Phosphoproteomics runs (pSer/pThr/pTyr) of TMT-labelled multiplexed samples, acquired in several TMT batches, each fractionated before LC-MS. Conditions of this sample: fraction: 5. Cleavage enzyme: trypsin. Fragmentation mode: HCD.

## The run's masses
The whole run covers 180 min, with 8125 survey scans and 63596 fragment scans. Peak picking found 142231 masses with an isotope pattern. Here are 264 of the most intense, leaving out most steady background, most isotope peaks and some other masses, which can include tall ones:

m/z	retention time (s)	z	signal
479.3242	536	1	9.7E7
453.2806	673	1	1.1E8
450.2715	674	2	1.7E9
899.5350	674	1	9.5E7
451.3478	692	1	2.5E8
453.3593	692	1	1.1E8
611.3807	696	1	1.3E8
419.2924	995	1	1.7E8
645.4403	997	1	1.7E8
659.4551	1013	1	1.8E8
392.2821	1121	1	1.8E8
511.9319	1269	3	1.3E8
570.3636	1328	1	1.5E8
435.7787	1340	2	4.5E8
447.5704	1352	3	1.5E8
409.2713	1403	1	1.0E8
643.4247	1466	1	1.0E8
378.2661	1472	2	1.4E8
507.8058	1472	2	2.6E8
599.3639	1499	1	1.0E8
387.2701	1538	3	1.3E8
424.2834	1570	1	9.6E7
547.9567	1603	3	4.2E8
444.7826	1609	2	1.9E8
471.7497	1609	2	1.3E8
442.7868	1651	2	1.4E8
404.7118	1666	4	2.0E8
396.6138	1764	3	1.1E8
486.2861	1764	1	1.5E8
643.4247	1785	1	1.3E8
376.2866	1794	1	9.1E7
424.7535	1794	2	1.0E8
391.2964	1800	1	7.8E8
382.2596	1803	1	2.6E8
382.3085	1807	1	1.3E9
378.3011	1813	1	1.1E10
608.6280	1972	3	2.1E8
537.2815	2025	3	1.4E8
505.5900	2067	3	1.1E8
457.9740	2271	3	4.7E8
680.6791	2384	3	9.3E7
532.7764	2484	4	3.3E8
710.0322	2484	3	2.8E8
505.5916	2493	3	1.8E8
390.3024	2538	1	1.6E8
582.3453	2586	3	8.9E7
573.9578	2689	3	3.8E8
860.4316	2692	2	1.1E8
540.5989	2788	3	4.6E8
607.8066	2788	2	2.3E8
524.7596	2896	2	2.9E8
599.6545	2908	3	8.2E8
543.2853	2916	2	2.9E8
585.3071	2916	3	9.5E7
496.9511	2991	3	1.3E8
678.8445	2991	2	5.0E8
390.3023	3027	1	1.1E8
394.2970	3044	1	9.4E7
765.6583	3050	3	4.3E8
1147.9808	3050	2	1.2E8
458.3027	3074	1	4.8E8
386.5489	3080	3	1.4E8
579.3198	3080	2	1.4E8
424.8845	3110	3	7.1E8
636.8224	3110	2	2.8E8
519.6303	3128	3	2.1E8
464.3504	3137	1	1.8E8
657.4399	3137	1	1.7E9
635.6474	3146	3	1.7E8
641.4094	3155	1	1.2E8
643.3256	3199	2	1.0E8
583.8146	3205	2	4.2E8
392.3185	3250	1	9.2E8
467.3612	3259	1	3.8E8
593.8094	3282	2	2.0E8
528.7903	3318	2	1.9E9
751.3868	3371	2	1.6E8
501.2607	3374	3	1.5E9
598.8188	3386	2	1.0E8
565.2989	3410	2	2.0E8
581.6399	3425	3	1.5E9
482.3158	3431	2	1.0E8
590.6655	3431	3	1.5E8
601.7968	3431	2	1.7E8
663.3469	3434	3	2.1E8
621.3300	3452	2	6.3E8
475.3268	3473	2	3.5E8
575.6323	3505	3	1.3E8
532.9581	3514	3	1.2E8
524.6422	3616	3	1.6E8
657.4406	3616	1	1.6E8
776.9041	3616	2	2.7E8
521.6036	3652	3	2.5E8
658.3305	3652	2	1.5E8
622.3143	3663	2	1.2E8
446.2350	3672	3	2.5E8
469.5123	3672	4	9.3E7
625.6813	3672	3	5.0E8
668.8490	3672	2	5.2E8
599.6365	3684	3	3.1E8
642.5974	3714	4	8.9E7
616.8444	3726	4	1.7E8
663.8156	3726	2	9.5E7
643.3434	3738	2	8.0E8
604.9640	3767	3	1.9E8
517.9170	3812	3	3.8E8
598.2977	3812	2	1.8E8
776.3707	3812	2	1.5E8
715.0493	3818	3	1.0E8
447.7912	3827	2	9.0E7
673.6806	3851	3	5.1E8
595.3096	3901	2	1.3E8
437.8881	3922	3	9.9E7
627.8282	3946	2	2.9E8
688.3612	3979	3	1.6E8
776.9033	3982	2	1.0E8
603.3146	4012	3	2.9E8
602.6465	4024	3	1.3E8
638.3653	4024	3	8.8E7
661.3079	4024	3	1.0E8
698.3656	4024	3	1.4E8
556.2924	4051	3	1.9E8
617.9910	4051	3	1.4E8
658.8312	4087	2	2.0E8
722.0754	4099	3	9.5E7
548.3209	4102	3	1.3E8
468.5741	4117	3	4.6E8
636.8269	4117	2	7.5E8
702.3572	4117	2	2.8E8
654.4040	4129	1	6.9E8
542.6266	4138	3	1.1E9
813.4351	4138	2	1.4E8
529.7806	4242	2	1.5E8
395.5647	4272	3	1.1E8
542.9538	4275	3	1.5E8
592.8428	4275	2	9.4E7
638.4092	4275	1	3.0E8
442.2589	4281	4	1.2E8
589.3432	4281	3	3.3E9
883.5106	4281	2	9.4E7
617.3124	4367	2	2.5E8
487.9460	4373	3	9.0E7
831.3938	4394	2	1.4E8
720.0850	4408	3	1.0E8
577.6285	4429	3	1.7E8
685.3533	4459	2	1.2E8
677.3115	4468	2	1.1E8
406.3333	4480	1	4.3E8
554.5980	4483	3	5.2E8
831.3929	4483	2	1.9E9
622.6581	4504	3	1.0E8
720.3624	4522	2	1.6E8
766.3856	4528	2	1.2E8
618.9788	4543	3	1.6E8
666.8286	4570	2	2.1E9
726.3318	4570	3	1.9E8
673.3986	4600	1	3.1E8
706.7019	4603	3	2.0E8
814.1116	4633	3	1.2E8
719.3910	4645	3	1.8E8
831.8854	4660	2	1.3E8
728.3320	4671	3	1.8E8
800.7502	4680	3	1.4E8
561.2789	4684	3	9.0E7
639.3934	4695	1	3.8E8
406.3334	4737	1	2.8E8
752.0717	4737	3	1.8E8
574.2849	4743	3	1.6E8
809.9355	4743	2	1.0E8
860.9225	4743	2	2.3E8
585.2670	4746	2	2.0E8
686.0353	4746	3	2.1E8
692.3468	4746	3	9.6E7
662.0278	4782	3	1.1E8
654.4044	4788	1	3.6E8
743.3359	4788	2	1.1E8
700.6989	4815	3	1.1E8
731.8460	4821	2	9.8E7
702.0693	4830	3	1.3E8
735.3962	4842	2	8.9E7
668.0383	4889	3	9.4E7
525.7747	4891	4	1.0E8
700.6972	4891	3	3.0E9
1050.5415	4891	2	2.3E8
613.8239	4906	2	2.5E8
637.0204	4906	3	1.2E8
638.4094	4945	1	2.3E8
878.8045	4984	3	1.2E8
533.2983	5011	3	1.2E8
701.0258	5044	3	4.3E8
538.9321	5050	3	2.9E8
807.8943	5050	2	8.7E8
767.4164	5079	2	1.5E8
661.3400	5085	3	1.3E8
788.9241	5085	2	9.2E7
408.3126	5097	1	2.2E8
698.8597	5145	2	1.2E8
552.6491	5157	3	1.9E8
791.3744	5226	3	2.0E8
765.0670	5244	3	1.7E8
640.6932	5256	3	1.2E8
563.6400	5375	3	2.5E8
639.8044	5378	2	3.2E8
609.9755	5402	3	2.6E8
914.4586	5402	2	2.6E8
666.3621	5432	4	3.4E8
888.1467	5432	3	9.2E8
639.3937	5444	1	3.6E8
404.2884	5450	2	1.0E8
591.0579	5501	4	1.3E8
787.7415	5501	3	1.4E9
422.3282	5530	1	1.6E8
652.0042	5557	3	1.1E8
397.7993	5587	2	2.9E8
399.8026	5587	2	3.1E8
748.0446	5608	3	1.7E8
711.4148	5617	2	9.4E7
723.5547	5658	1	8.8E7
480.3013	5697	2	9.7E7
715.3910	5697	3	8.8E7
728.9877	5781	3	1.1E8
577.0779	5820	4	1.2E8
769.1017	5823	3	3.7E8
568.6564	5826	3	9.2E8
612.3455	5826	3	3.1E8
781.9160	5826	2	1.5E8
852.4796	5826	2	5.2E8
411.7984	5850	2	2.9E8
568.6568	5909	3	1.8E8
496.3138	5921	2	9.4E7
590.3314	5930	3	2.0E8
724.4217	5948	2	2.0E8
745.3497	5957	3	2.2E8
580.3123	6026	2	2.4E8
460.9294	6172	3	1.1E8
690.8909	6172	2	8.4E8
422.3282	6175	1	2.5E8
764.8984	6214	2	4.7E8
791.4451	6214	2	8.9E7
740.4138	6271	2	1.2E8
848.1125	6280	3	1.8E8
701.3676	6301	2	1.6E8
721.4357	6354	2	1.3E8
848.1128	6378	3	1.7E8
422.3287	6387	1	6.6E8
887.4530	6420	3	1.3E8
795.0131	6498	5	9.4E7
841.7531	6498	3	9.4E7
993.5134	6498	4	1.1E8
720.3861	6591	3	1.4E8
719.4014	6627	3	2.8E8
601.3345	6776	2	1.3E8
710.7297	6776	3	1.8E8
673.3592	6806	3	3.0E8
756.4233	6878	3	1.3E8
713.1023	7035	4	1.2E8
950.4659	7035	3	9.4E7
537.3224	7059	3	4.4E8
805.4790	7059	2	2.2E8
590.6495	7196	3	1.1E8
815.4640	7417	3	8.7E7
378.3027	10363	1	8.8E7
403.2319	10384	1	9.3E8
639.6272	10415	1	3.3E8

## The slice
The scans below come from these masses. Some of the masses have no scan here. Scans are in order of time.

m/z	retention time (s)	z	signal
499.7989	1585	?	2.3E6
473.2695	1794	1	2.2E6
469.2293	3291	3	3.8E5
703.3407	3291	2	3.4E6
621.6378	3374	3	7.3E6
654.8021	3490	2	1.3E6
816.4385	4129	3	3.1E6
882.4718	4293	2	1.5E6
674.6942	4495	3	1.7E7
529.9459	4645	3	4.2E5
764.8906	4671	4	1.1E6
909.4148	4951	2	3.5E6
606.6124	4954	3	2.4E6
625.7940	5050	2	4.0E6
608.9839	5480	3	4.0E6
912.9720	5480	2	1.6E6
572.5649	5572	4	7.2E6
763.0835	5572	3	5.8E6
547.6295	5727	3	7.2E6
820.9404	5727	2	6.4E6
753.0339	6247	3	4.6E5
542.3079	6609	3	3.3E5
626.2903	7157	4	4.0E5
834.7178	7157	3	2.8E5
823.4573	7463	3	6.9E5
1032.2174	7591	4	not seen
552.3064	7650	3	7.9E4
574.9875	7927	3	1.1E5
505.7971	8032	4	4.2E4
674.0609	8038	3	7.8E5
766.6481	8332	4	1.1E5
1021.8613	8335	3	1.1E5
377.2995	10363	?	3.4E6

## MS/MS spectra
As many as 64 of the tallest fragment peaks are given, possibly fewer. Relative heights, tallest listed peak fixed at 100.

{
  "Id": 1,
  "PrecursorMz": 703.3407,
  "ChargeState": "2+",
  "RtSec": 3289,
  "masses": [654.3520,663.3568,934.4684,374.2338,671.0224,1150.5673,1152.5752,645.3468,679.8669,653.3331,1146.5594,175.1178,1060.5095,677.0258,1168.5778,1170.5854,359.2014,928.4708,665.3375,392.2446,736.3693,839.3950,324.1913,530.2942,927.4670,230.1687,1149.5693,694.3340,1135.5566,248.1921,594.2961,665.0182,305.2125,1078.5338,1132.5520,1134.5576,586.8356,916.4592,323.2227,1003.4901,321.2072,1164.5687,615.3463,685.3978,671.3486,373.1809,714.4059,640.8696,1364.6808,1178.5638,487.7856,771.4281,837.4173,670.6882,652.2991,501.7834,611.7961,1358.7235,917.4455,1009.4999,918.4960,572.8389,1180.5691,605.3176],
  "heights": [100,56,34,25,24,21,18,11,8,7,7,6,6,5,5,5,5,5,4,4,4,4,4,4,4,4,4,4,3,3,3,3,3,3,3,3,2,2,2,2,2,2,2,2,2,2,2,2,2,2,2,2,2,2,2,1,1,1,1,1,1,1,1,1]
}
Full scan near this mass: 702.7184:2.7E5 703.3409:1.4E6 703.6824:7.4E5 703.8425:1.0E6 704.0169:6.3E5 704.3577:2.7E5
Marked peaks:
y1 +R 175.1178
y5 594.2961
y6 +A 665.3375
y7 +A 736.3693
y8 +T 837.4173
y9 +P 934.4684
y3-NH3 373.1809
y9-H2O 916.4592
y9-NH3 917.4455
b3-H2O 652.2991
b5-H3PO4 714.4059
b6-H3PO4 771.4281
b7-H3PO4 918.4960
parent-H3PO4++ 654.3520
parent-H2O++ 694.3340
cleaved tag 305.2125
Peptide matches:
  (tmtpro)-S(ph)PTAAGFSQR (prob. 99%)

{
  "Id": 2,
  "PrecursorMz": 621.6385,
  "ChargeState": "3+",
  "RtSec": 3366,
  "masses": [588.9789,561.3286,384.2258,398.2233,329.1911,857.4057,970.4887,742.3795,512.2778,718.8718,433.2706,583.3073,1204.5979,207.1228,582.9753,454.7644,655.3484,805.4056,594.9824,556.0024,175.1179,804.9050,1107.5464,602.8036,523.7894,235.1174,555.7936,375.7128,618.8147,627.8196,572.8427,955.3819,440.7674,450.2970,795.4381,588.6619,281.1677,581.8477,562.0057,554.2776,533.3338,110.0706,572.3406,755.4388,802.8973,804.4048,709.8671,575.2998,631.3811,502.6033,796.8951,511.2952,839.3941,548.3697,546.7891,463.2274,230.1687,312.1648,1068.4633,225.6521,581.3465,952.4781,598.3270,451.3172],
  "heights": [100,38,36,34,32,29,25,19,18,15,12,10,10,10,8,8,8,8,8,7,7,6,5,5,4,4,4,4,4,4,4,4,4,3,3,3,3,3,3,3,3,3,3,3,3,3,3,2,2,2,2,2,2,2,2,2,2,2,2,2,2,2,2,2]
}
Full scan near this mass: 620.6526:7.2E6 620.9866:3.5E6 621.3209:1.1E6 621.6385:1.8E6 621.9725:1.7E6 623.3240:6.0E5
Marked peaks:
y1 +R 175.1179
y3 +PG 329.1911
y9 955.3819
y10 +L 1068.4633
b1 +(tmtpro)-Q 433.2706
b2 +Q 561.3286
b4 +PH 795.4381
b4++ 398.2233
b5++ +L 454.7644
b6++ +D 512.2778
b7++ +S 555.7936
b9++ +GS 627.8196
y3-NH3 312.1648
y5-H3PO4 511.2952
y6-H3PO4 598.3270
y7-H3PO4 655.3484
y8-H3PO4 742.3795
y9-H3PO4 857.4057
y10-H3PO4 970.4887
y11-H3PO4 1107.5464
y11-H3PO4++ 554.2776
y12-H3PO4 1204.5979
y12-H3PO4++ 602.8036
b7-H2O++ 546.7891
b8-H2O++ 575.2998
b9-H2O++ 618.8147
b11-H3PO4++ 718.8718
a2 533.3338
parent-H3PO4+++ 588.9789
int(PH-CO) 207.1228
int(PH) 235.1174
int(PHLD) 463.2274
imm. H 110.0706
Peptide matches:
  (tmtpro)-QQPHLDSGSLS(ph)PGR (prob. 90%)
  (tmtpro)-QQPHLDSGS(ph)LSPGR (prob. 5%)

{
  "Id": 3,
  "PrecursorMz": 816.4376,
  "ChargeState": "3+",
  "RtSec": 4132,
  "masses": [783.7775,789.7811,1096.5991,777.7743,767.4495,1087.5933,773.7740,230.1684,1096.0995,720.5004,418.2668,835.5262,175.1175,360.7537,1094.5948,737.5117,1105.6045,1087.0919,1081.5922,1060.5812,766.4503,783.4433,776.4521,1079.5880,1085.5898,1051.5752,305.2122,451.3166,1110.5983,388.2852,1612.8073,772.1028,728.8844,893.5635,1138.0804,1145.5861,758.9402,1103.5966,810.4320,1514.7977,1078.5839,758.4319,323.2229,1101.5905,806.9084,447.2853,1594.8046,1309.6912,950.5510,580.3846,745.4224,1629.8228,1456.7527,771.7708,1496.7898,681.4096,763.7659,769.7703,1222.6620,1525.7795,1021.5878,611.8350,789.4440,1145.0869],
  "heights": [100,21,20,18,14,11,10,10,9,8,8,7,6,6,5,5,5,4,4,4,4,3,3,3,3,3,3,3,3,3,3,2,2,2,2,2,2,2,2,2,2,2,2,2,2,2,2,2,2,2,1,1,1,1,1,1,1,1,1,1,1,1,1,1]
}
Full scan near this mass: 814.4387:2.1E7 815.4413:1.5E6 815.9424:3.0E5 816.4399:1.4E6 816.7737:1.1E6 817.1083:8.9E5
Marked peaks: no ion series assigned
Peptide matches: unassigned

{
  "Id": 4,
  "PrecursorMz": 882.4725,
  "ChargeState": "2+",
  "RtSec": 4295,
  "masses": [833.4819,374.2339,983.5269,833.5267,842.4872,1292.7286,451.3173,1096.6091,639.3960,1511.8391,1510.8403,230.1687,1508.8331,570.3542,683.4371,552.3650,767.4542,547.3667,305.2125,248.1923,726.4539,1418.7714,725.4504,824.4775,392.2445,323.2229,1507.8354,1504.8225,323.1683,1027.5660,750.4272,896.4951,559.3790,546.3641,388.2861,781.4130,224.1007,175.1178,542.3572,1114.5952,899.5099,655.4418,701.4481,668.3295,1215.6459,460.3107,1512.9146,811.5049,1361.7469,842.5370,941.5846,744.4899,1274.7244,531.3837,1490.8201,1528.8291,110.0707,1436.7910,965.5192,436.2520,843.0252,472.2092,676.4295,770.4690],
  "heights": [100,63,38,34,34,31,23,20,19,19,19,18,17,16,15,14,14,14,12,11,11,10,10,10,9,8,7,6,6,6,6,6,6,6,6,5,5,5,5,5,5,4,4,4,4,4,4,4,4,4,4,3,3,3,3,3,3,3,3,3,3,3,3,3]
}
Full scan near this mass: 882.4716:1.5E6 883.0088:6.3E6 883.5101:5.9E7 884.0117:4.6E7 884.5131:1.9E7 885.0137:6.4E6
Marked peaks:
y1 +K(tmtpro) 451.3173
y2 +T 552.3650
y3 +S 639.3960
y4 +Q 767.4542
y5 +E 896.4951
y6 +S 983.5269
y7 +I 1096.6091
y9 +PV 1292.7286
b1 +(tmtpro)-S(ph) 472.2092
b3 +PV 668.3295
b4 +I 781.4130
y4-NH3 750.4272
y6-H2O 965.5192
y9-H2O 1274.7244
b3-H3PO4 570.3542
b4-H3PO4 683.4371
b5-H3PO4 770.4690
b6-H3PO4 899.5099
b7-H3PO4 1027.5660
b8-H3PO4 1114.5952
b9-H3PO4 1215.6459
parent-H3PO4++ 833.4819
cleaved tag 305.2125
Peptide matches:
  (tmtpro)-S(ph)PVISEQSTK(tmtpro) (prob. 99%)

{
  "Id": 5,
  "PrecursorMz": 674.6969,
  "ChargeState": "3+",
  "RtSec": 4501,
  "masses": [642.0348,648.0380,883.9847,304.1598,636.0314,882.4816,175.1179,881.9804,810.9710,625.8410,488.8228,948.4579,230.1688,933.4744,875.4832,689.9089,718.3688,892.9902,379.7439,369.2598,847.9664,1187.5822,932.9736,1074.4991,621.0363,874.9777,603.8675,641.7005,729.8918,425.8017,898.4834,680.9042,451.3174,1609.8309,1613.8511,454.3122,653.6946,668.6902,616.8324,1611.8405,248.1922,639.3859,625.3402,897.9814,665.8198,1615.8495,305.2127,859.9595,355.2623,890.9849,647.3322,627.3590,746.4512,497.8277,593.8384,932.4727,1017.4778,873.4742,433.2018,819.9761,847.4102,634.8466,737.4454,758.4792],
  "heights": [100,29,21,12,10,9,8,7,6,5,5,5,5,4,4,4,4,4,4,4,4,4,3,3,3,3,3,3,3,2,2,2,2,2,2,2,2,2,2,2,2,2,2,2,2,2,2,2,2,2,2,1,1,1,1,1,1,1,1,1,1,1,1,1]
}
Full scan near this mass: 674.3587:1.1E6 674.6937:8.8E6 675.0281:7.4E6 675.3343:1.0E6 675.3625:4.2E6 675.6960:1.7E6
Marked peaks:
y1 +R 175.1179
y2 +E 304.1598
y3 +E 433.2018
y5 +TI 647.3322
y6 +A 718.3688
y7 +E 847.4102
y8 +T 948.4579
b1++ +(tmtpro)-K(tmtpro) 369.2598
b2++ +L 425.8017
b3++ +G 454.3122
b10++ 859.9595
y9-H3PO4 1017.4778
y10-H3PO4 1074.4991
y11-H3PO4 1187.5822
b4-H3PO4++ 488.8228
b6-H3PO4++ 603.8675
b7-H3PO4++ 639.3859
b8-H3PO4++ 689.9089
b8-H2O++ 729.8918
b9-H3PO4++ 746.4512
b10-H3PO4++ 810.9710
parent-H3PO4+++ 642.0348
parent-H2O+++ 668.6902
cleaved tag 305.2127
Peptide matches:
  (tmtpro)-K(tmtpro)LGS(ph)TEATIEER (prob. 98%)

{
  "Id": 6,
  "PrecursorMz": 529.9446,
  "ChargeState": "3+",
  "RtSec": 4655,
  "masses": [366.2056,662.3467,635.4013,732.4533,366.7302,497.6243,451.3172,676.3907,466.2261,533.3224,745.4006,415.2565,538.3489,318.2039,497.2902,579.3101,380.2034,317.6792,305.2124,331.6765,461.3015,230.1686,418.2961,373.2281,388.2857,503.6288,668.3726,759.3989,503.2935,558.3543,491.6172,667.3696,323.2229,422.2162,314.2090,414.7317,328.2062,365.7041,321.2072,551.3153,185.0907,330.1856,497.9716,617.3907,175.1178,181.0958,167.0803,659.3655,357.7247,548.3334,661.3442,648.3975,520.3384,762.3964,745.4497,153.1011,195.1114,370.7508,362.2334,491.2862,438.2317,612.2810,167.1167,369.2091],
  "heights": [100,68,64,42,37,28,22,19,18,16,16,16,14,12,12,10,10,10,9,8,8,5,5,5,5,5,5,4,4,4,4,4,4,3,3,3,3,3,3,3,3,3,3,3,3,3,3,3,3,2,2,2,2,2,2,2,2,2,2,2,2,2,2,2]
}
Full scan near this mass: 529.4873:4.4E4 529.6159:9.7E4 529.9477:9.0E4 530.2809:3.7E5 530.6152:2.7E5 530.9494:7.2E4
Marked peaks:
y1 +K(tmtpro) 451.3172
y2 +S 538.3489
y3 +P 635.4013
y3++ 318.2039
y4 +P 732.4533
y4++ 366.7302
y5++ +P 415.2565
y2-H2O 520.3384
y3-H2O 617.3907
y4-H2O++ 357.7247
b4-H3PO4 661.3442
parent-H3PO4+++ 497.2902
cleaved tag 305.2124
Peptide matches:
  (tmtpro)-DAS(ph)TPPPSK(tmtpro) (prob. 50%)
  (tmtpro)-LDPDPS(ph)QK(tmtpro) (prob. 15%)
  (tmtpro)-DAST(ph)PPSPK(tmtpro) (prob. 10%)
  (tmtpro)-DAS(ph)TPPSPK(tmtpro) (prob. 5%)

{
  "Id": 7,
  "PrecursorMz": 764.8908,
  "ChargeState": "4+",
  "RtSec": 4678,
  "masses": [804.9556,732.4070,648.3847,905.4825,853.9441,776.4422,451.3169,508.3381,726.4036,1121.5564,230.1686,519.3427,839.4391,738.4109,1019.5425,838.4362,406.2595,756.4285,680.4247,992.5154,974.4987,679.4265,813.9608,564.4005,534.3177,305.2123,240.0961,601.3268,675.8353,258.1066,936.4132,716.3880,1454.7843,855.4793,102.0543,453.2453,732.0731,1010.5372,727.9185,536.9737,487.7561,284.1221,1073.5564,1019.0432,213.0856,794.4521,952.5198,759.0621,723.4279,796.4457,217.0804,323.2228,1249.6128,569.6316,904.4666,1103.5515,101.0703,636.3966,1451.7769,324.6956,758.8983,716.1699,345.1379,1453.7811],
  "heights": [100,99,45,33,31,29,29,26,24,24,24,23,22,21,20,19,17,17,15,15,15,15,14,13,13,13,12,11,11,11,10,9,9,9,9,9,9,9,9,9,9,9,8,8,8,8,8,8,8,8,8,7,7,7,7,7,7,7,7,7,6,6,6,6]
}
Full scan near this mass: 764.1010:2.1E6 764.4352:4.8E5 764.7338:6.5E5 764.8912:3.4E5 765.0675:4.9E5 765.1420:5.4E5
Marked peaks:
y1 +K(tmtpro) 451.3169
y2 +G 508.3381
y3 +Q 636.3966
y4 +S 723.4279
y13++ 853.9441
y13+++ 569.6316
y14++ +T 904.4666
b1 +(tmtpro)-T 406.2595
b2 +L 519.3427
b3 +E 648.3847
b4 +Q 776.4422
b5 +E 905.4825
b6 +S 992.5154
b7 +E 1121.5564
b8 +Q 1249.6128
y11-H3PO4++ 727.9185
y12-H3PO4++ 756.4285
y13-H3PO4++ 804.9556
y14-H3PO4++ 855.4793
b6-H2O 974.4987
b7-H2O 1103.5515
int(ES) 217.0804
int(EQ-H2O) 240.0961
int(EQ) 258.1066
int(QES) 345.1379
imm. Q 101.0703
imm. E 102.0543
cleaved tag 305.2123
Peptide matches:
  (tmtpro)-TLEQESEQTPGPARPQS(ph)LSQGK(tmtpro) (prob. 85%)

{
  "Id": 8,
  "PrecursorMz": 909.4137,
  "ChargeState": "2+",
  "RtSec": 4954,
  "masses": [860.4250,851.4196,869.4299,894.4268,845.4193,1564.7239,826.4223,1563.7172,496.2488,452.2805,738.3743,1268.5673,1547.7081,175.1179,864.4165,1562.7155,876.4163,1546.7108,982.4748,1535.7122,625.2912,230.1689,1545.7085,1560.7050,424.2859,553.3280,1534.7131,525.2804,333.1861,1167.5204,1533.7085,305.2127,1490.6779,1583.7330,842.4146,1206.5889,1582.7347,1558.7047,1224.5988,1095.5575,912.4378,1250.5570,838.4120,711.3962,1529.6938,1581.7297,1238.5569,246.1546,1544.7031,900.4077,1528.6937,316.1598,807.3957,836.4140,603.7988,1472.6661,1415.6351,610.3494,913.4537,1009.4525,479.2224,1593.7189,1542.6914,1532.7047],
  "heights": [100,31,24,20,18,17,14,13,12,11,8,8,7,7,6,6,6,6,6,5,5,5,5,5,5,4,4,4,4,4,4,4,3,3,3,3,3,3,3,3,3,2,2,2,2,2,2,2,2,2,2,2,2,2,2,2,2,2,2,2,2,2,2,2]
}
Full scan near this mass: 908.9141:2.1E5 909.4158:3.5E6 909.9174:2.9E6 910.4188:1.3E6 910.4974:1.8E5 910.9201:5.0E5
Marked peaks:
y1 +R 175.1179
y2 +A 246.1546
y3 +S 333.1861
y4 +Y 496.2488
y5 +E 625.2912
y6 +I 738.3743
b1 +(tmtpro)-F 452.2805
b2 +T 553.3280
b3 +G 610.3494
b4 +T 711.3962
b5 +D 826.4223
b6 +S 913.4537
y3-NH3 316.1598
y4-NH3 479.2224
y7-H3PO4 807.3957
y8-H3PO4 894.4268
y9-H3PO4 1009.4525
y11-H3PO4 1167.5204
y12-H3PO4 1268.5673
b7-H3PO4 982.4748
b8-H3PO4 1095.5575
b9-H3PO4 1224.5988
a1 424.2859
parent-H3PO4++ 860.4250
parent-H2O++ 900.4077
cleaved tag 305.2127
Peptide matches:
  (tmtpro)-FTGTDSS(ph)IEYSAR (prob. 90%)

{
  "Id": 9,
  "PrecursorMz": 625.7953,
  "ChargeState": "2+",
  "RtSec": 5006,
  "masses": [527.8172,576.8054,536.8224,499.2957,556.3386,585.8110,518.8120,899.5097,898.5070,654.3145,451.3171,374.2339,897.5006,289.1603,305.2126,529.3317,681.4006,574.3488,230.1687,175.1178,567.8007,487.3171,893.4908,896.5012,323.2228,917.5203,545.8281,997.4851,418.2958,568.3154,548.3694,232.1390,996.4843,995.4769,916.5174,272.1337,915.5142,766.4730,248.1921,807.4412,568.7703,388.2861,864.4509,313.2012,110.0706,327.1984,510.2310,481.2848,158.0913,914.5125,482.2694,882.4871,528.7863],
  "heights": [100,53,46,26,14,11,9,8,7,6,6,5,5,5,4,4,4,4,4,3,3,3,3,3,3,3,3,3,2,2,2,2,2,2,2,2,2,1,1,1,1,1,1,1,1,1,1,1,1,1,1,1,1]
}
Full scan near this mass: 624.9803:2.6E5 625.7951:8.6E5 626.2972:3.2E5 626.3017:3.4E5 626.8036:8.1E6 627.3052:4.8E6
Marked peaks:
y1 +R 175.1178
y2 +G 232.1390
y3 +G 289.1603
y5 +PL 499.2957
y1-NH3 158.0913
y3-NH3 272.1337
y5-NH3 482.2694
y6-H3PO4 568.3154
y7-H3PO4 681.4006
b2-H3PO4 487.3171
b3-H3PO4 654.3145
b5-H3PO4 864.4509
parent-H3PO4++ 576.8054
cleaved tag 305.2126
Peptide matches:
  (tmtpro)-S(ph)LS(ph)PLGGR (prob. 99%)

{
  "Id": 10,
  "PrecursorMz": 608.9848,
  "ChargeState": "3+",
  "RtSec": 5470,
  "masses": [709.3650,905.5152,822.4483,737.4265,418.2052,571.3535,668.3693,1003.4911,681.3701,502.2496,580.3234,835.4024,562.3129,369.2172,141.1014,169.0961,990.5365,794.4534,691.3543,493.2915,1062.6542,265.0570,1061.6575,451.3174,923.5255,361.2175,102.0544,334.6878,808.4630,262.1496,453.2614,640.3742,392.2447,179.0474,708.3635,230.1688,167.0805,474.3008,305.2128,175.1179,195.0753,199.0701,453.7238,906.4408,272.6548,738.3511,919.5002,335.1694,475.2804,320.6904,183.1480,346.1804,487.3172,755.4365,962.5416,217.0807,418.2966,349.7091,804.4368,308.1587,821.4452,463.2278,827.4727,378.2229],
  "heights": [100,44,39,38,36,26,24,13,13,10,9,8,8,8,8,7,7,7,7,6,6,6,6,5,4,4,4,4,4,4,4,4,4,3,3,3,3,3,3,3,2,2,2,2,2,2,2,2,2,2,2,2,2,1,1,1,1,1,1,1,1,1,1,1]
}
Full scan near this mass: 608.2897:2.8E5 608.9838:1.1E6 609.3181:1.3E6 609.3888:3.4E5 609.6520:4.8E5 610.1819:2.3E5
Marked peaks:
y1 +R 175.1179
y2 +S 262.1496
y3 +V 361.2175
y4 +I 474.3008
y5 +P 571.3535
y6 +S(ph) 738.3511
y7 +P 835.4024
y7++ 418.2052
y8 +A 906.4408
y8++ 453.7238
y9 +P 1003.4911
y9++ 502.2496
b1 +(tmtpro)-S 392.2447
b2 +T 493.2915
b3 +S 580.3234
b4 +E 709.3650
b5 +I 822.4483
b6 +P 919.5002
b7 +A 990.5365
y6-H3PO4 640.3742
y6-H3PO4++ 320.6904
y7-H3PO4 737.4265
y7-H3PO4++ 369.2172
y8-H3PO4 808.4630
y9-H3PO4 905.5152
y9-H3PO4++ 453.2614
y13-H3PO4++ 668.3693
b2-H2O 475.2804
b3-H2O 562.3129
b4-H2O 691.3543
b5-H2O 804.4368
a4 681.3701
a5 794.4534
a7 962.5416
int(PA-CO) 141.1014
int(PA) 169.0961
int(SE-H2O) 199.0701
int(SE) 217.0807
int(PS(ph)) 265.0570
imm. E 102.0544
cleaved tag 305.2128
Peptide matches:
  (tmtpro)-STSEIPAPS(ph)PIVSR (prob. 99%)

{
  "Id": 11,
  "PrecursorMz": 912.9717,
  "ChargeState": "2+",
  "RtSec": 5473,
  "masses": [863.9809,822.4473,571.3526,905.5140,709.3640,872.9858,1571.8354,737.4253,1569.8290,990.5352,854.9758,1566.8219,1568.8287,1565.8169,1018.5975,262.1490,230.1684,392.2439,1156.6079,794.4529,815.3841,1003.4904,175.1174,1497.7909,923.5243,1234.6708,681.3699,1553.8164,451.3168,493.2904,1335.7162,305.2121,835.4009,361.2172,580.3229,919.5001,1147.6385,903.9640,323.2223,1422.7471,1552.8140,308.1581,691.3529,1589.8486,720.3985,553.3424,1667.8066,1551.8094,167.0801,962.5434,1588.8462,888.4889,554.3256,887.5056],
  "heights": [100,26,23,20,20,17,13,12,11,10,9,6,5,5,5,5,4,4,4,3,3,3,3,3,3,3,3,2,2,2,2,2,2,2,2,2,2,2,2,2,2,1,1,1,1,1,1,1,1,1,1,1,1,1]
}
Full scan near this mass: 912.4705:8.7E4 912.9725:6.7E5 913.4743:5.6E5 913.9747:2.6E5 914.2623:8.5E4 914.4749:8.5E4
Same neutral mass as scan 10, in a different charge state and at about the same time. Shared peaks include that scan's b6, b7, y1, y2, y3, y5, y7 and y9.
Marked peaks:
y1 +R 175.1174
y2 +S 262.1490
y3 +V 361.2172
y5 +PI 571.3526
y7 +PS(ph) 835.4009
y9 +PA 1003.4904
b1 +(tmtpro)-S 392.2439
b2 +T 493.2904
b3 +S 580.3229
b4 +E 709.3640
b5 +I 822.4473
b6 +P 919.5001
b7 +A 990.5352
y5-H2O 553.3424
y5-NH3 554.3256
y7-H3PO4 737.4253
y9-H3PO4 905.5140
y10-H3PO4 1018.5975
y11-H3PO4 1147.6385
y12-H3PO4 1234.6708
y13-H3PO4 1335.7162
b4-H2O 691.3529
b9-H3PO4 1156.6079
a4 681.3699
a5 794.4529
a7 962.5434
parent-H3PO4++ 863.9809
parent-H2O++ 903.9640
cleaved tag 305.2121
Peptide matches:
  (tmtpro)-STSEIPAPS(ph)PIVSR (prob. 99%)

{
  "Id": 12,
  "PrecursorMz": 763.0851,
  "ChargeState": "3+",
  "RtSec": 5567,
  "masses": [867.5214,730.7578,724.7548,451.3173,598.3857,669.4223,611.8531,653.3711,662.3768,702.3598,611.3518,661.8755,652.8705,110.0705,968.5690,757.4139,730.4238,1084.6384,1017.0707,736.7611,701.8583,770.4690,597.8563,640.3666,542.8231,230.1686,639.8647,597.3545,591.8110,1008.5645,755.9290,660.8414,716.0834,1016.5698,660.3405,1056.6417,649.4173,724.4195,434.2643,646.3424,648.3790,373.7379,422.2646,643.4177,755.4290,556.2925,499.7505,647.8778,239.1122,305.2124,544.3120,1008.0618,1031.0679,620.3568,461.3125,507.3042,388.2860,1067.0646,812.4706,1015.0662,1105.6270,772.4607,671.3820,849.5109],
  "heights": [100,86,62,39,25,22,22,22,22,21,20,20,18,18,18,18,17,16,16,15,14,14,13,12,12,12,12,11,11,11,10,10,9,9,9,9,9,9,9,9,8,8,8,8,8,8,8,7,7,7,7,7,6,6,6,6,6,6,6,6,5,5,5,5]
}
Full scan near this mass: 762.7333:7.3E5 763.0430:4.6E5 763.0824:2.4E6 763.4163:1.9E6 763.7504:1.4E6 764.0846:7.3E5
Marked peaks:
y1 +K(tmtpro) 451.3173
y2 +F 598.3857
y3 +A 669.4223
y4 +T 770.4690
y5 +P 867.5214
y5++ 434.2643
y6 +T 968.5690
y7 +H 1105.6270
b1 +(tmtpro)-R 461.3125
b5++ 499.7505
b6++ +L 556.2925
b7++ +A 591.8110
b8++ +H 660.3405
y5-H2O 849.5109
y7-H2O++ 544.3120
b3-H3PO4 643.4177
b4-H3PO4 772.4607
b6-H3PO4++ 507.3042
b7-H3PO4 1084.6384
b7-H3PO4++ 542.8231
b8-H3PO4++ 611.3518
b9-H3PO4++ 661.8755
b9-H2O++ 701.8583
parent-H3PO4+++ 730.4238
parent-NH3+++ 757.4139
int(HT) 239.1122
imm. H 110.0705
cleaved tag 305.2124
b8-H3PO4++ isotope 611.8531
b8++ isotope 660.8414
b9-H3PO4++ isotope 662.3768
b9-H2O++ isotope 702.3598
Peptide matches:
  (tmtpro)-RLS(ph)EQLAHTPTAFK(tmtpro) (prob. 95%)

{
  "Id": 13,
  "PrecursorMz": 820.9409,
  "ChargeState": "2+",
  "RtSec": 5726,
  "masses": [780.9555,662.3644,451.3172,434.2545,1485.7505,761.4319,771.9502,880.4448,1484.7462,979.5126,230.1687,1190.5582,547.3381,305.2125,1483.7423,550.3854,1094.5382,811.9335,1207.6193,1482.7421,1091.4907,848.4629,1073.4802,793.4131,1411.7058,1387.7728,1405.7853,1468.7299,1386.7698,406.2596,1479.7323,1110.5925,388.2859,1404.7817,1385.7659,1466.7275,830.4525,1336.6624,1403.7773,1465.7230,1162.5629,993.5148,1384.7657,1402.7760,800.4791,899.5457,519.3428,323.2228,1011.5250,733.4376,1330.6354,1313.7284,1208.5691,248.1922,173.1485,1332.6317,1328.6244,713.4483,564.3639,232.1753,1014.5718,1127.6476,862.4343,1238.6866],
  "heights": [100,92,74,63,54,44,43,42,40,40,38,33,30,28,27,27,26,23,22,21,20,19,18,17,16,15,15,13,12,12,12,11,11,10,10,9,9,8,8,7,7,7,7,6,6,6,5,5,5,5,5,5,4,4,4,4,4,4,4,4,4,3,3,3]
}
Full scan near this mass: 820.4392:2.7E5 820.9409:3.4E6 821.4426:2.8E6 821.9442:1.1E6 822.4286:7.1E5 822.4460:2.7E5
Marked peaks:
y1 +K(tmtpro) 451.3172
y2 +V 550.3854
y3 +Y(ph) 793.4131
y4 +S 880.4448
y5 +V 979.5126
y6 +D 1094.5382
y7 +I 1207.6193
b1 +(tmtpro)-E 434.2545
b2 +I 547.3381
b3 +D 662.3644
b4 +V 761.4319
b5 +S 848.4629
b6 +Y(ph) 1091.4907
b7 +V 1190.5582
y4-H2O 862.4343
b5-H2O 830.4525
b6-H2O 1073.4802
a1 406.2596
a2 519.3428
a4 733.4376
a7 1162.5629
parent-H3PO4++ 771.9502
parent-H2O++ 811.9335
cleaved tag 305.2125
Peptide matches:
  (tmtpro)-EIDVSY(ph)VK(tmtpro) (prob. 99%)

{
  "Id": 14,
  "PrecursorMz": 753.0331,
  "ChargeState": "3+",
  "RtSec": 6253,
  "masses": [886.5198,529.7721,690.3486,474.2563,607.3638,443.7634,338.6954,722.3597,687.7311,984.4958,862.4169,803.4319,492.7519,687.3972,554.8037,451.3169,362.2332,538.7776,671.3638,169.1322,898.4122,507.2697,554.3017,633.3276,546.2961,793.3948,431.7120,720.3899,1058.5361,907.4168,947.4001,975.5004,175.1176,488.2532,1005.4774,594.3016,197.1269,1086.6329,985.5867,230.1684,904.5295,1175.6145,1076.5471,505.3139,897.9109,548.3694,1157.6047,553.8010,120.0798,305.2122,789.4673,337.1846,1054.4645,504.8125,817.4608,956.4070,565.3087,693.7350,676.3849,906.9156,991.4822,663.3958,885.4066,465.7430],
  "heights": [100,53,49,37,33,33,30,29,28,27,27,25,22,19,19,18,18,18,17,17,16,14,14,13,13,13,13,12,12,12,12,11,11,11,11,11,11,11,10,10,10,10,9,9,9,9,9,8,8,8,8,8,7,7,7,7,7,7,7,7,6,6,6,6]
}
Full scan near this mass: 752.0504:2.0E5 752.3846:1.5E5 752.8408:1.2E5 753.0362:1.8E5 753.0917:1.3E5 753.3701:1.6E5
Marked peaks:
y1 +R 175.1176
y5 607.3638
y8 +PLS(ph) 984.4958
y8++ 492.7519
b2 +(tmtpro)-SD 507.2697
b3 +S 594.3016
b4 +Q 722.3597
b5 +A 793.3948
y6-H3PO4 676.3849
y6-H3PO4++ 338.6954
y7-H3PO4 789.4673
y8-H3PO4 886.5198
y8-H3PO4++ 443.7634
y9-H3PO4 985.5867
y10-H3PO4 1086.6329
b6-H3PO4 862.4169
b7-H3PO4 975.5004
b8-H3PO4 1076.5471
b9-H3PO4 1175.6145
int(VP-CO) 169.1322
int(VP) 197.1269
cleaved tag 305.2122
Peptide matches:
  (tmtpro)-SDSQAS(ph)LTVPLS(ph)PHVVR (prob. 99%)

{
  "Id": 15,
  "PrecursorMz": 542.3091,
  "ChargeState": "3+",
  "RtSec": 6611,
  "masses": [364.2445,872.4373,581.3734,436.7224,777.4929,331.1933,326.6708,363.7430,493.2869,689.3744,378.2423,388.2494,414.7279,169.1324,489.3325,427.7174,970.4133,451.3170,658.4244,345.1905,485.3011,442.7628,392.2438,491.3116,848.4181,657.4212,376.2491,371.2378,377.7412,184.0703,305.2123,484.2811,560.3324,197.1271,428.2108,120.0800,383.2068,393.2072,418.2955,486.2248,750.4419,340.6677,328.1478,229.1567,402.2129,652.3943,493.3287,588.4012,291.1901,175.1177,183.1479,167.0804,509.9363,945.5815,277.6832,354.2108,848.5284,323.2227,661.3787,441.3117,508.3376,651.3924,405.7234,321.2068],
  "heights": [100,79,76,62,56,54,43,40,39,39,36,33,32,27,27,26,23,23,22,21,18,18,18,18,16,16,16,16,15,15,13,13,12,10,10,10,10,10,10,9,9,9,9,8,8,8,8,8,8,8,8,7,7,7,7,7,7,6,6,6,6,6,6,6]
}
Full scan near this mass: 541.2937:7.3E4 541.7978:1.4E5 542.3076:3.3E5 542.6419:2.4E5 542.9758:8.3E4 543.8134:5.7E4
Marked peaks:
y1 +R 175.1177
y3 +PV 371.2378
y5 +PI 581.3734
y5++ 291.1901
y7 +PV 777.4929
y8 +A 848.5284
y9 +P 945.5815
b1 +(tmtpro)-T(ph) 486.2248
b5 848.4181
y3-NH3 354.2108
b2-H3PO4 485.3011
b5-H3PO4 750.4419
cleaved tag 305.2123
Peptide matches:
  (tmtpro)-T(ph)PPPAPVPIPVR (prob. 99%)

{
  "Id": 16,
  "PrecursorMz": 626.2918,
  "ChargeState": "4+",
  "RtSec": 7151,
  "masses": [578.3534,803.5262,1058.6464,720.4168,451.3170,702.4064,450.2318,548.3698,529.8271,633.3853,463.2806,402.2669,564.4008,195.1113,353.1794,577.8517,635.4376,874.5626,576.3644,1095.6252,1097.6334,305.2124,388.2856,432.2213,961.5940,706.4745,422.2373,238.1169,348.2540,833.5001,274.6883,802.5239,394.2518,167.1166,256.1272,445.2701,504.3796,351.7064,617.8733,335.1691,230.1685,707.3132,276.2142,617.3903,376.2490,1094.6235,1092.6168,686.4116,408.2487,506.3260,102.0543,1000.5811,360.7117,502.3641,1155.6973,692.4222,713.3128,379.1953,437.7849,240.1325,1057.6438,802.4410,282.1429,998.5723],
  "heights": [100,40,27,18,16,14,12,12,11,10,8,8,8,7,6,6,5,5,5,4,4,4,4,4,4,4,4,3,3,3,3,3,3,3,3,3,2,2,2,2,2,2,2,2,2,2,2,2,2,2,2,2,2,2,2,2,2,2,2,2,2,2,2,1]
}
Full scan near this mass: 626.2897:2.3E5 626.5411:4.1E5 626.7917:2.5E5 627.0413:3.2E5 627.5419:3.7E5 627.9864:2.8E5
Marked peaks:
y1 +K(tmtpro) 451.3170
y2 +P 548.3698
y2++ 274.6883
b1 +(tmtpro)-A 376.2490
b2 +S 463.2806
b3 +L 576.3644
b4 +G 633.3853
b5 +S 720.4168
b6 +L 833.5001
y3-H3PO4 617.3903
b2-H2O 445.2701
b5-H2O 702.4064
a1 348.2540
a5 692.4222
imm. E 102.0543
cleaved tag 305.2124
Peptide matches:
  (tmtpro)-ASLGSLEGEAEAEAS(ph)S(ph)PK(tmtpro) at M+1 (prob. 90%)

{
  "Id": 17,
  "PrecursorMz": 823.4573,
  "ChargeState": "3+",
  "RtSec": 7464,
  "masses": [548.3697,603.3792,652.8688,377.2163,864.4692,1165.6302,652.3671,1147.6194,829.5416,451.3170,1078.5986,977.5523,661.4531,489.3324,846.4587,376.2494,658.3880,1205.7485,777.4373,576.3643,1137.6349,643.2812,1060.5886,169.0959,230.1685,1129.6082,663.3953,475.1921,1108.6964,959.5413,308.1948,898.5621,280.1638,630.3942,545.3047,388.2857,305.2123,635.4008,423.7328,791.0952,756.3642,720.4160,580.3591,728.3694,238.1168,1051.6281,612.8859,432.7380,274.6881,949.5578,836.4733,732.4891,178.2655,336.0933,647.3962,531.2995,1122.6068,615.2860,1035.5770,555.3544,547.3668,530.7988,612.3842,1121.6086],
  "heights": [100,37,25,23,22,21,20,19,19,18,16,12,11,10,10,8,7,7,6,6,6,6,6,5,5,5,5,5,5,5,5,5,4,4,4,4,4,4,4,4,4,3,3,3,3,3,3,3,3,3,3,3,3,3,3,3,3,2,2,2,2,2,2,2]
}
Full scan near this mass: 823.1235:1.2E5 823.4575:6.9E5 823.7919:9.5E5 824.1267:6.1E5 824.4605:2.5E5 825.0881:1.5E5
Marked peaks:
y1 +K(tmtpro) 451.3170
y2 +P 548.3697
y2++ 274.6881
y3 +L 661.4531
y4 +A 732.4891
y5 +P 829.5416
y9++ 652.3671
y13++ 846.4587
b1 +(tmtpro)-A 376.2494
b2 +L 489.3324
b3 +S 576.3643
b4 +S 663.3953
b5 +G 720.4160
b6 +G 777.4373
b7 +S 864.4692
b8 +I 977.5523
b9 +T 1078.5986
b10 +S 1165.6302
y6-H3PO4 898.5621
y8-H3PO4 1108.6964
y9-H3PO4 1205.7485
y9-H3PO4++ 603.3792
b8-H2O 959.5413
b9-H2O 1060.5886
b10-H2O 1147.6194
a4 635.4008
a7 836.4733
a8 949.5578
a10 1137.6349
int(PA) 169.0959
int(PPL) 308.1948
int(S(ph)PA) 336.0933
int(PPLS(ph)) 475.1921
int(PPLS(ph)PA) 643.2812
cleaved tag 305.2123
y9++ isotope 652.8688
Peptide matches:
  (tmtpro)-ALSSGGSITSPPLS(ph)PALPK(tmtpro) (prob. 98%)

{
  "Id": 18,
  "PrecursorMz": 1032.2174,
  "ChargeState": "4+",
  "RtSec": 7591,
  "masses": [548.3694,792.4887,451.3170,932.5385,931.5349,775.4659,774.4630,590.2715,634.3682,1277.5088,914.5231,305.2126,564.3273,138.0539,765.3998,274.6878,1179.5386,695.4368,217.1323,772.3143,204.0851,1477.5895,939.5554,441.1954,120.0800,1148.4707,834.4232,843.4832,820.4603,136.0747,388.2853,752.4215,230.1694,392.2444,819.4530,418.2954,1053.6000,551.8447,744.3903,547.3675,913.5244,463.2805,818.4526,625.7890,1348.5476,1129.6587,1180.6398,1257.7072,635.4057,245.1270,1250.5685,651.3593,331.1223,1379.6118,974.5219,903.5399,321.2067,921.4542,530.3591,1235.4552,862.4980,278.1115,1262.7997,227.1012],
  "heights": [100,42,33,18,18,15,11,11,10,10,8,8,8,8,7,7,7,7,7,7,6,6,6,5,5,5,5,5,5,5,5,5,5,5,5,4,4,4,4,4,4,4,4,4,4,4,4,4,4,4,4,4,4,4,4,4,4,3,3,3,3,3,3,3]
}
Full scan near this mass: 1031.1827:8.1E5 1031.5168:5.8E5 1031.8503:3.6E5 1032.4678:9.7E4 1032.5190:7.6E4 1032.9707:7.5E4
Marked peaks:
y1 +K(tmtpro) 451.3170
y2 +P 548.3694
y2++ 274.6878
y3 +F 695.4368
y4 +P 792.4887
y5 +F 939.5554
y6 +N 1053.6000
b1 +(tmtpro)-S 392.2444
b2 +A 463.2805
b3 +T 564.3273
b4 +S 651.3593
b5 +N 765.3998
b8 +S(ph)SE 1148.4707
b9 +E 1277.5088
b10 +A 1348.5476
b11 +E 1477.5895
y2-H2O 530.3591
y4-NH3 775.4659
b6-H3PO4 834.4232
b7-H3PO4 921.4542
b9-H3PO4 1179.5386
b10-H3PO4 1250.5685
b11-H3PO4 1379.6118
int(FP-CO) 217.1323
int(FP) 245.1270
int(GGY) 278.1115
int(NTD) 331.1223
imm. F 120.0800
imm. Y 136.0747
cleaved tag 305.2126
Peptide matches:
  (tmtpro)-SATSNS(ph)SEEAESEGGYITANTDTEEQNFPFPK(tmtpro) (prob. 75%)
  (tmtpro)-SATSNSS(ph)EEAESEGGYITANTDTEEQNFPFPK(tmtpro) (prob. 25%)

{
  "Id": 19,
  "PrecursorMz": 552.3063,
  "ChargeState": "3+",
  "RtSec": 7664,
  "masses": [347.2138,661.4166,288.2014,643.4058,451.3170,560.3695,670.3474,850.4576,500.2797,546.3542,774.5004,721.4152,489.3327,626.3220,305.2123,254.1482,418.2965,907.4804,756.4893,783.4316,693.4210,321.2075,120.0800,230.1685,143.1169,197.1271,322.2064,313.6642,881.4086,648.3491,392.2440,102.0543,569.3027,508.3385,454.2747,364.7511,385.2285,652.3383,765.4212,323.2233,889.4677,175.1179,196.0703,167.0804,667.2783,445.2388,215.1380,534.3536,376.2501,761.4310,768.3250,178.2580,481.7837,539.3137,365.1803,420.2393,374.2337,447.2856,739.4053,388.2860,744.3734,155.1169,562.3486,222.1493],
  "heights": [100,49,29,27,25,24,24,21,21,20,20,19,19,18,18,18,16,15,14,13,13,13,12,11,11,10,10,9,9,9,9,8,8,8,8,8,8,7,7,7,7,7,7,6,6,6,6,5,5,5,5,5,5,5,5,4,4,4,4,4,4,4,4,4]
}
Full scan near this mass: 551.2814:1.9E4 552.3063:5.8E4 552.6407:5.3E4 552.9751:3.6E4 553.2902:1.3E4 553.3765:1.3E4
Marked peaks:
y1 +R 175.1179
y2 +L 288.2014
y4 +PD 500.2797
y5 +S(ph) 667.2783
y6 +T 768.3250
y7 +L 881.4086
b1 +(tmtpro)-I 418.2965
b2 +A 489.3327
b3 +A 560.3695
b4 +T 661.4166
b5 +I 774.5004
y5-H3PO4 569.3027
y6-H3PO4 670.3474
y7-H3PO4 783.4316
b4-H2O 643.4058
b5-H2O 756.4893
cleaved tag 305.2123
Peptide matches:
  (tmtpro)-IAATILTS(ph)PDLR (prob. 99%)

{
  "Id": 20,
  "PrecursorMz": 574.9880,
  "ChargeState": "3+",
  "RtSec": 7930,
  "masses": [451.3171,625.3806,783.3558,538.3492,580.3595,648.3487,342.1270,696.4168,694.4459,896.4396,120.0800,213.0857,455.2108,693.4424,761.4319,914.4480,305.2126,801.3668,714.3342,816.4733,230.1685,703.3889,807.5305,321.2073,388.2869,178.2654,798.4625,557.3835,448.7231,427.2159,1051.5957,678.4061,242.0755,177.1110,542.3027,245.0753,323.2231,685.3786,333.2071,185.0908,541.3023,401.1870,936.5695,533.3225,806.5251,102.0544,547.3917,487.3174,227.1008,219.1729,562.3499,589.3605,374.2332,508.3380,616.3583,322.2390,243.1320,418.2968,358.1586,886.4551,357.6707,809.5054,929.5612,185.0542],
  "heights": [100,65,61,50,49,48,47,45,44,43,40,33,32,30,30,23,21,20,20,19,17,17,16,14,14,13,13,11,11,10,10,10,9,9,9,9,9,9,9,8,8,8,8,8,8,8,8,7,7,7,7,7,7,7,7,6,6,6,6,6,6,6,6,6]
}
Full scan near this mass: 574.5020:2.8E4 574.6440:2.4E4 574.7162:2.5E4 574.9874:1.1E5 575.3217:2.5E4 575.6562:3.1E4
Marked peaks:
y1 +K(tmtpro) 451.3171
y2 +S 538.3492
y3 +S 625.3806
y4 +A 696.4168
y5 +L 809.5054
b3 +(tmtpro)-S(ph)LE 714.3342
b4 +S 801.3668
b5 +L 914.4480
y4-H2O 678.4061
b2-H3PO4 487.3174
b3-H3PO4 616.3583
b4-H3PO4 703.3889
b4-H2O 783.3558
b5-H3PO4 816.4733
b5-H2O 896.4396
b6-H3PO4 929.5612
a5 886.4551
int(LE) 243.1320
imm. E 102.0544
cleaved tag 305.2126
Peptide matches:
  (tmtpro)-S(ph)LESLLASSK(tmtpro) (prob. 98%)

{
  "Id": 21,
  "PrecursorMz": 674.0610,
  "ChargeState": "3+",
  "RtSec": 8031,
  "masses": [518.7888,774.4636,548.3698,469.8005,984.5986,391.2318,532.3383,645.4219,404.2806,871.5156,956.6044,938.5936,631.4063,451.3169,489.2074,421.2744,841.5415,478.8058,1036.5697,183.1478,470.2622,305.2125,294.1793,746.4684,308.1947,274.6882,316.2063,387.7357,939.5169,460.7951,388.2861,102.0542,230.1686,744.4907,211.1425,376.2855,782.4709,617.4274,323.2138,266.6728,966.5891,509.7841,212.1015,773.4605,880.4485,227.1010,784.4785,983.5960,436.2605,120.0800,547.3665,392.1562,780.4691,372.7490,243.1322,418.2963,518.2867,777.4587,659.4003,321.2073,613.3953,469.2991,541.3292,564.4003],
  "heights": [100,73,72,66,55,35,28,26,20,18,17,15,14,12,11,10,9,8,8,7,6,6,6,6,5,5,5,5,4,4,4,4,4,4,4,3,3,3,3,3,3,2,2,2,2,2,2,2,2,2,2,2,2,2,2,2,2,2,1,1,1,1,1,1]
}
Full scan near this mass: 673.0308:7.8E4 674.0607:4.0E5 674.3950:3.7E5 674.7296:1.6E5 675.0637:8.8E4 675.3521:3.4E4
Marked peaks:
y1 +K(tmtpro) 451.3169
y2 +P 548.3698
y2++ 274.6882
y5 +PLT(ph) 939.5169
y5++ 470.2622
y6 +P 1036.5697
y6++ 518.7888
b1 +(tmtpro)-V 404.2806
b2 +Q 532.3383
b3 +L 645.4219
b4 +E 774.4636
b5 +P 871.5156
b6 +L 984.5986
y3-H3PO4 631.4063
y3-H3PO4++ 316.2063
y4-H3PO4 744.4907
y4-H3PO4++ 372.7490
y5-H3PO4 841.5415
y5-H3PO4++ 421.2744
y6-H3PO4 938.5936
y6-H3PO4++ 469.8005
y6-H2O++ 509.7841
b6-H2O 966.5891
a1 376.2855
a3 617.4274
a4 746.4684
a6 956.6044
int(PL-CO) 183.1478
int(PL) 211.1425
int(EP) 227.1010
int(LE) 243.1322
int(PLP) 308.1947
int(PLT(ph)) 392.1562
int(PPLT(ph)) 489.2074
imm. E 102.0542
cleaved tag 305.2125
Peptide matches:
  (tmtpro)-VQLEPLPPLT(ph)PK(tmtpro) (prob. 99%)

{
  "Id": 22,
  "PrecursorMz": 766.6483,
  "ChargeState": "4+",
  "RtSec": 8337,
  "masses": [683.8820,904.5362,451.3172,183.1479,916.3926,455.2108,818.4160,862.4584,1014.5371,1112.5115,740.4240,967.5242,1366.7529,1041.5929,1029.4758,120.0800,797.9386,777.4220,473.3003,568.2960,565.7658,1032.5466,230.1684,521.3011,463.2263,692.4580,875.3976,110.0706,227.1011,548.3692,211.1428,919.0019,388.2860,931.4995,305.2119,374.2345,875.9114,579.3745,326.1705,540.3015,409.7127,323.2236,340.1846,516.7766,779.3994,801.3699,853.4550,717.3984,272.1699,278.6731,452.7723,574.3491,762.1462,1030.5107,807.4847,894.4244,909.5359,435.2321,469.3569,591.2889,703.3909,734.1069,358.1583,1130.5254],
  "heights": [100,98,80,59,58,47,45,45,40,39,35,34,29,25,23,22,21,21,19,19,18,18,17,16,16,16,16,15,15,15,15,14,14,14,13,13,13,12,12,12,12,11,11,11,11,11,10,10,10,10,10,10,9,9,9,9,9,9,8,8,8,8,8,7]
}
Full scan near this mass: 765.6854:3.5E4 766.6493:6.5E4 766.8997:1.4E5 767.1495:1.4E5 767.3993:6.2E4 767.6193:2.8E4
Marked peaks:
y1 +K(tmtpro) 451.3172
y2 +Q 579.3745
y3 +L 692.4580
y4 +D 807.4847
y5 +P 904.5362
y5++ 452.7723
y6 +H 1041.5929
y6++ 521.3011
y9 +PEV 1366.7529
y9++ 683.8820
y10++ +I 740.4240
y11++ +D 797.9386
y12++ +E 862.4584
y13++ +I 919.0019
y14++ +P 967.5242
b4 801.3699
b5 +D 916.3926
b6 +L 1029.4758
b7 +T 1130.5254
y12-H2O++ 853.4550
b2-H3PO4 473.3003
b3-H3PO4 574.3491
b4-H3PO4 703.3909
b5-H3PO4 818.4160
b6-H3PO4 931.4995
b7-H3PO4 1032.5466
b7-H2O 1112.5115
parent-H2O++++ 762.1462
int(PI-CO) 183.1479
int(PI) 211.1428
int(PE) 227.1011
int(DIP) 326.1705
int(PIE) 340.1846
int(EDL) 358.1583
int(PIED) 455.2108
int(PEVH) 463.2263
int(PIEDI) 568.2960
imm. H 110.0706
cleaved tag 305.2119
Peptide matches:
  (tmtpro)-S(ph)VTEDLTPIEDIPEVHPDLQK(tmtpro) (prob. 95%)

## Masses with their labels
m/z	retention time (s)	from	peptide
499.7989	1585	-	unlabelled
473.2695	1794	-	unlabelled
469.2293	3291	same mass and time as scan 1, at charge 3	(tmtpro)-S(ph)PTAAGFSQR
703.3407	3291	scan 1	(tmtpro)-S(ph)PTAAGFSQR
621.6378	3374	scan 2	(tmtpro)-QQPHLDSGSLS(ph)PGR (site uncertain)
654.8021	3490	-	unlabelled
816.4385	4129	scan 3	unlabelled
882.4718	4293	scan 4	(tmtpro)-S(ph)PVISEQSTK(tmtpro)
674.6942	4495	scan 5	(tmtpro)-K(tmtpro)LGS(ph)TEATIEER
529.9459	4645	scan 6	(tmtpro)-DAS(ph)TPPPSK(tmtpro) (only a guess)
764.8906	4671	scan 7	(tmtpro)-TLEQESEQTPGPARPQS(ph)LSQGK(tmtpro)
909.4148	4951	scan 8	(tmtpro)-FTGTDSS(ph)IEYSAR
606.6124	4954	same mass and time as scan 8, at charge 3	(tmtpro)-FTGTDSS(ph)IEYSAR
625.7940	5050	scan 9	(tmtpro)-S(ph)LS(ph)PLGGR
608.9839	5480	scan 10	(tmtpro)-STSEIPAPS(ph)PIVSR
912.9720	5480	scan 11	(tmtpro)-STSEIPAPS(ph)PIVSR
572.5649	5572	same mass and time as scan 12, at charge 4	(tmtpro)-RLS(ph)EQLAHTPTAFK(tmtpro)
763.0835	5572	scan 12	(tmtpro)-RLS(ph)EQLAHTPTAFK(tmtpro)
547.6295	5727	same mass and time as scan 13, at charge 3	(tmtpro)-EIDVSY(ph)VK(tmtpro)
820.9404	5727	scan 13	(tmtpro)-EIDVSY(ph)VK(tmtpro)
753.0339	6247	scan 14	(tmtpro)-SDSQAS(ph)LTVPLS(ph)PHVVR
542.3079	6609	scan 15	(tmtpro)-T(ph)PPPAPVPIPVR
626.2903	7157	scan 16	(tmtpro)-ASLGSLEGEAEAEAS(ph)S(ph)PK(tmtpro) at M+1
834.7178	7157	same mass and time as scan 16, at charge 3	(tmtpro)-ASLGSLEGEAEAEAS(ph)S(ph)PK(tmtpro) at M+1
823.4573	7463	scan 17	(tmtpro)-ALSSGGSITSPPLS(ph)PALPK(tmtpro)
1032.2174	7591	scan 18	(tmtpro)-SATSNS(ph)SEEAESEGGYITANTDTEEQNFPFPK(tmtpro) (site uncertain)
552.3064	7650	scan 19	(tmtpro)-IAATILTS(ph)PDLR
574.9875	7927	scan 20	(tmtpro)-S(ph)LESLLASSK(tmtpro)
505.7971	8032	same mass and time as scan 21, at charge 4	(tmtpro)-VQLEPLPPLT(ph)PK(tmtpro)
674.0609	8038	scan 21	(tmtpro)-VQLEPLPPLT(ph)PK(tmtpro)
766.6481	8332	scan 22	(tmtpro)-S(ph)VTEDLTPIEDIPEVHPDLQK(tmtpro)
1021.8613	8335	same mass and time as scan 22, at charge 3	(tmtpro)-S(ph)VTEDLTPIEDIPEVHPDLQK(tmtpro)
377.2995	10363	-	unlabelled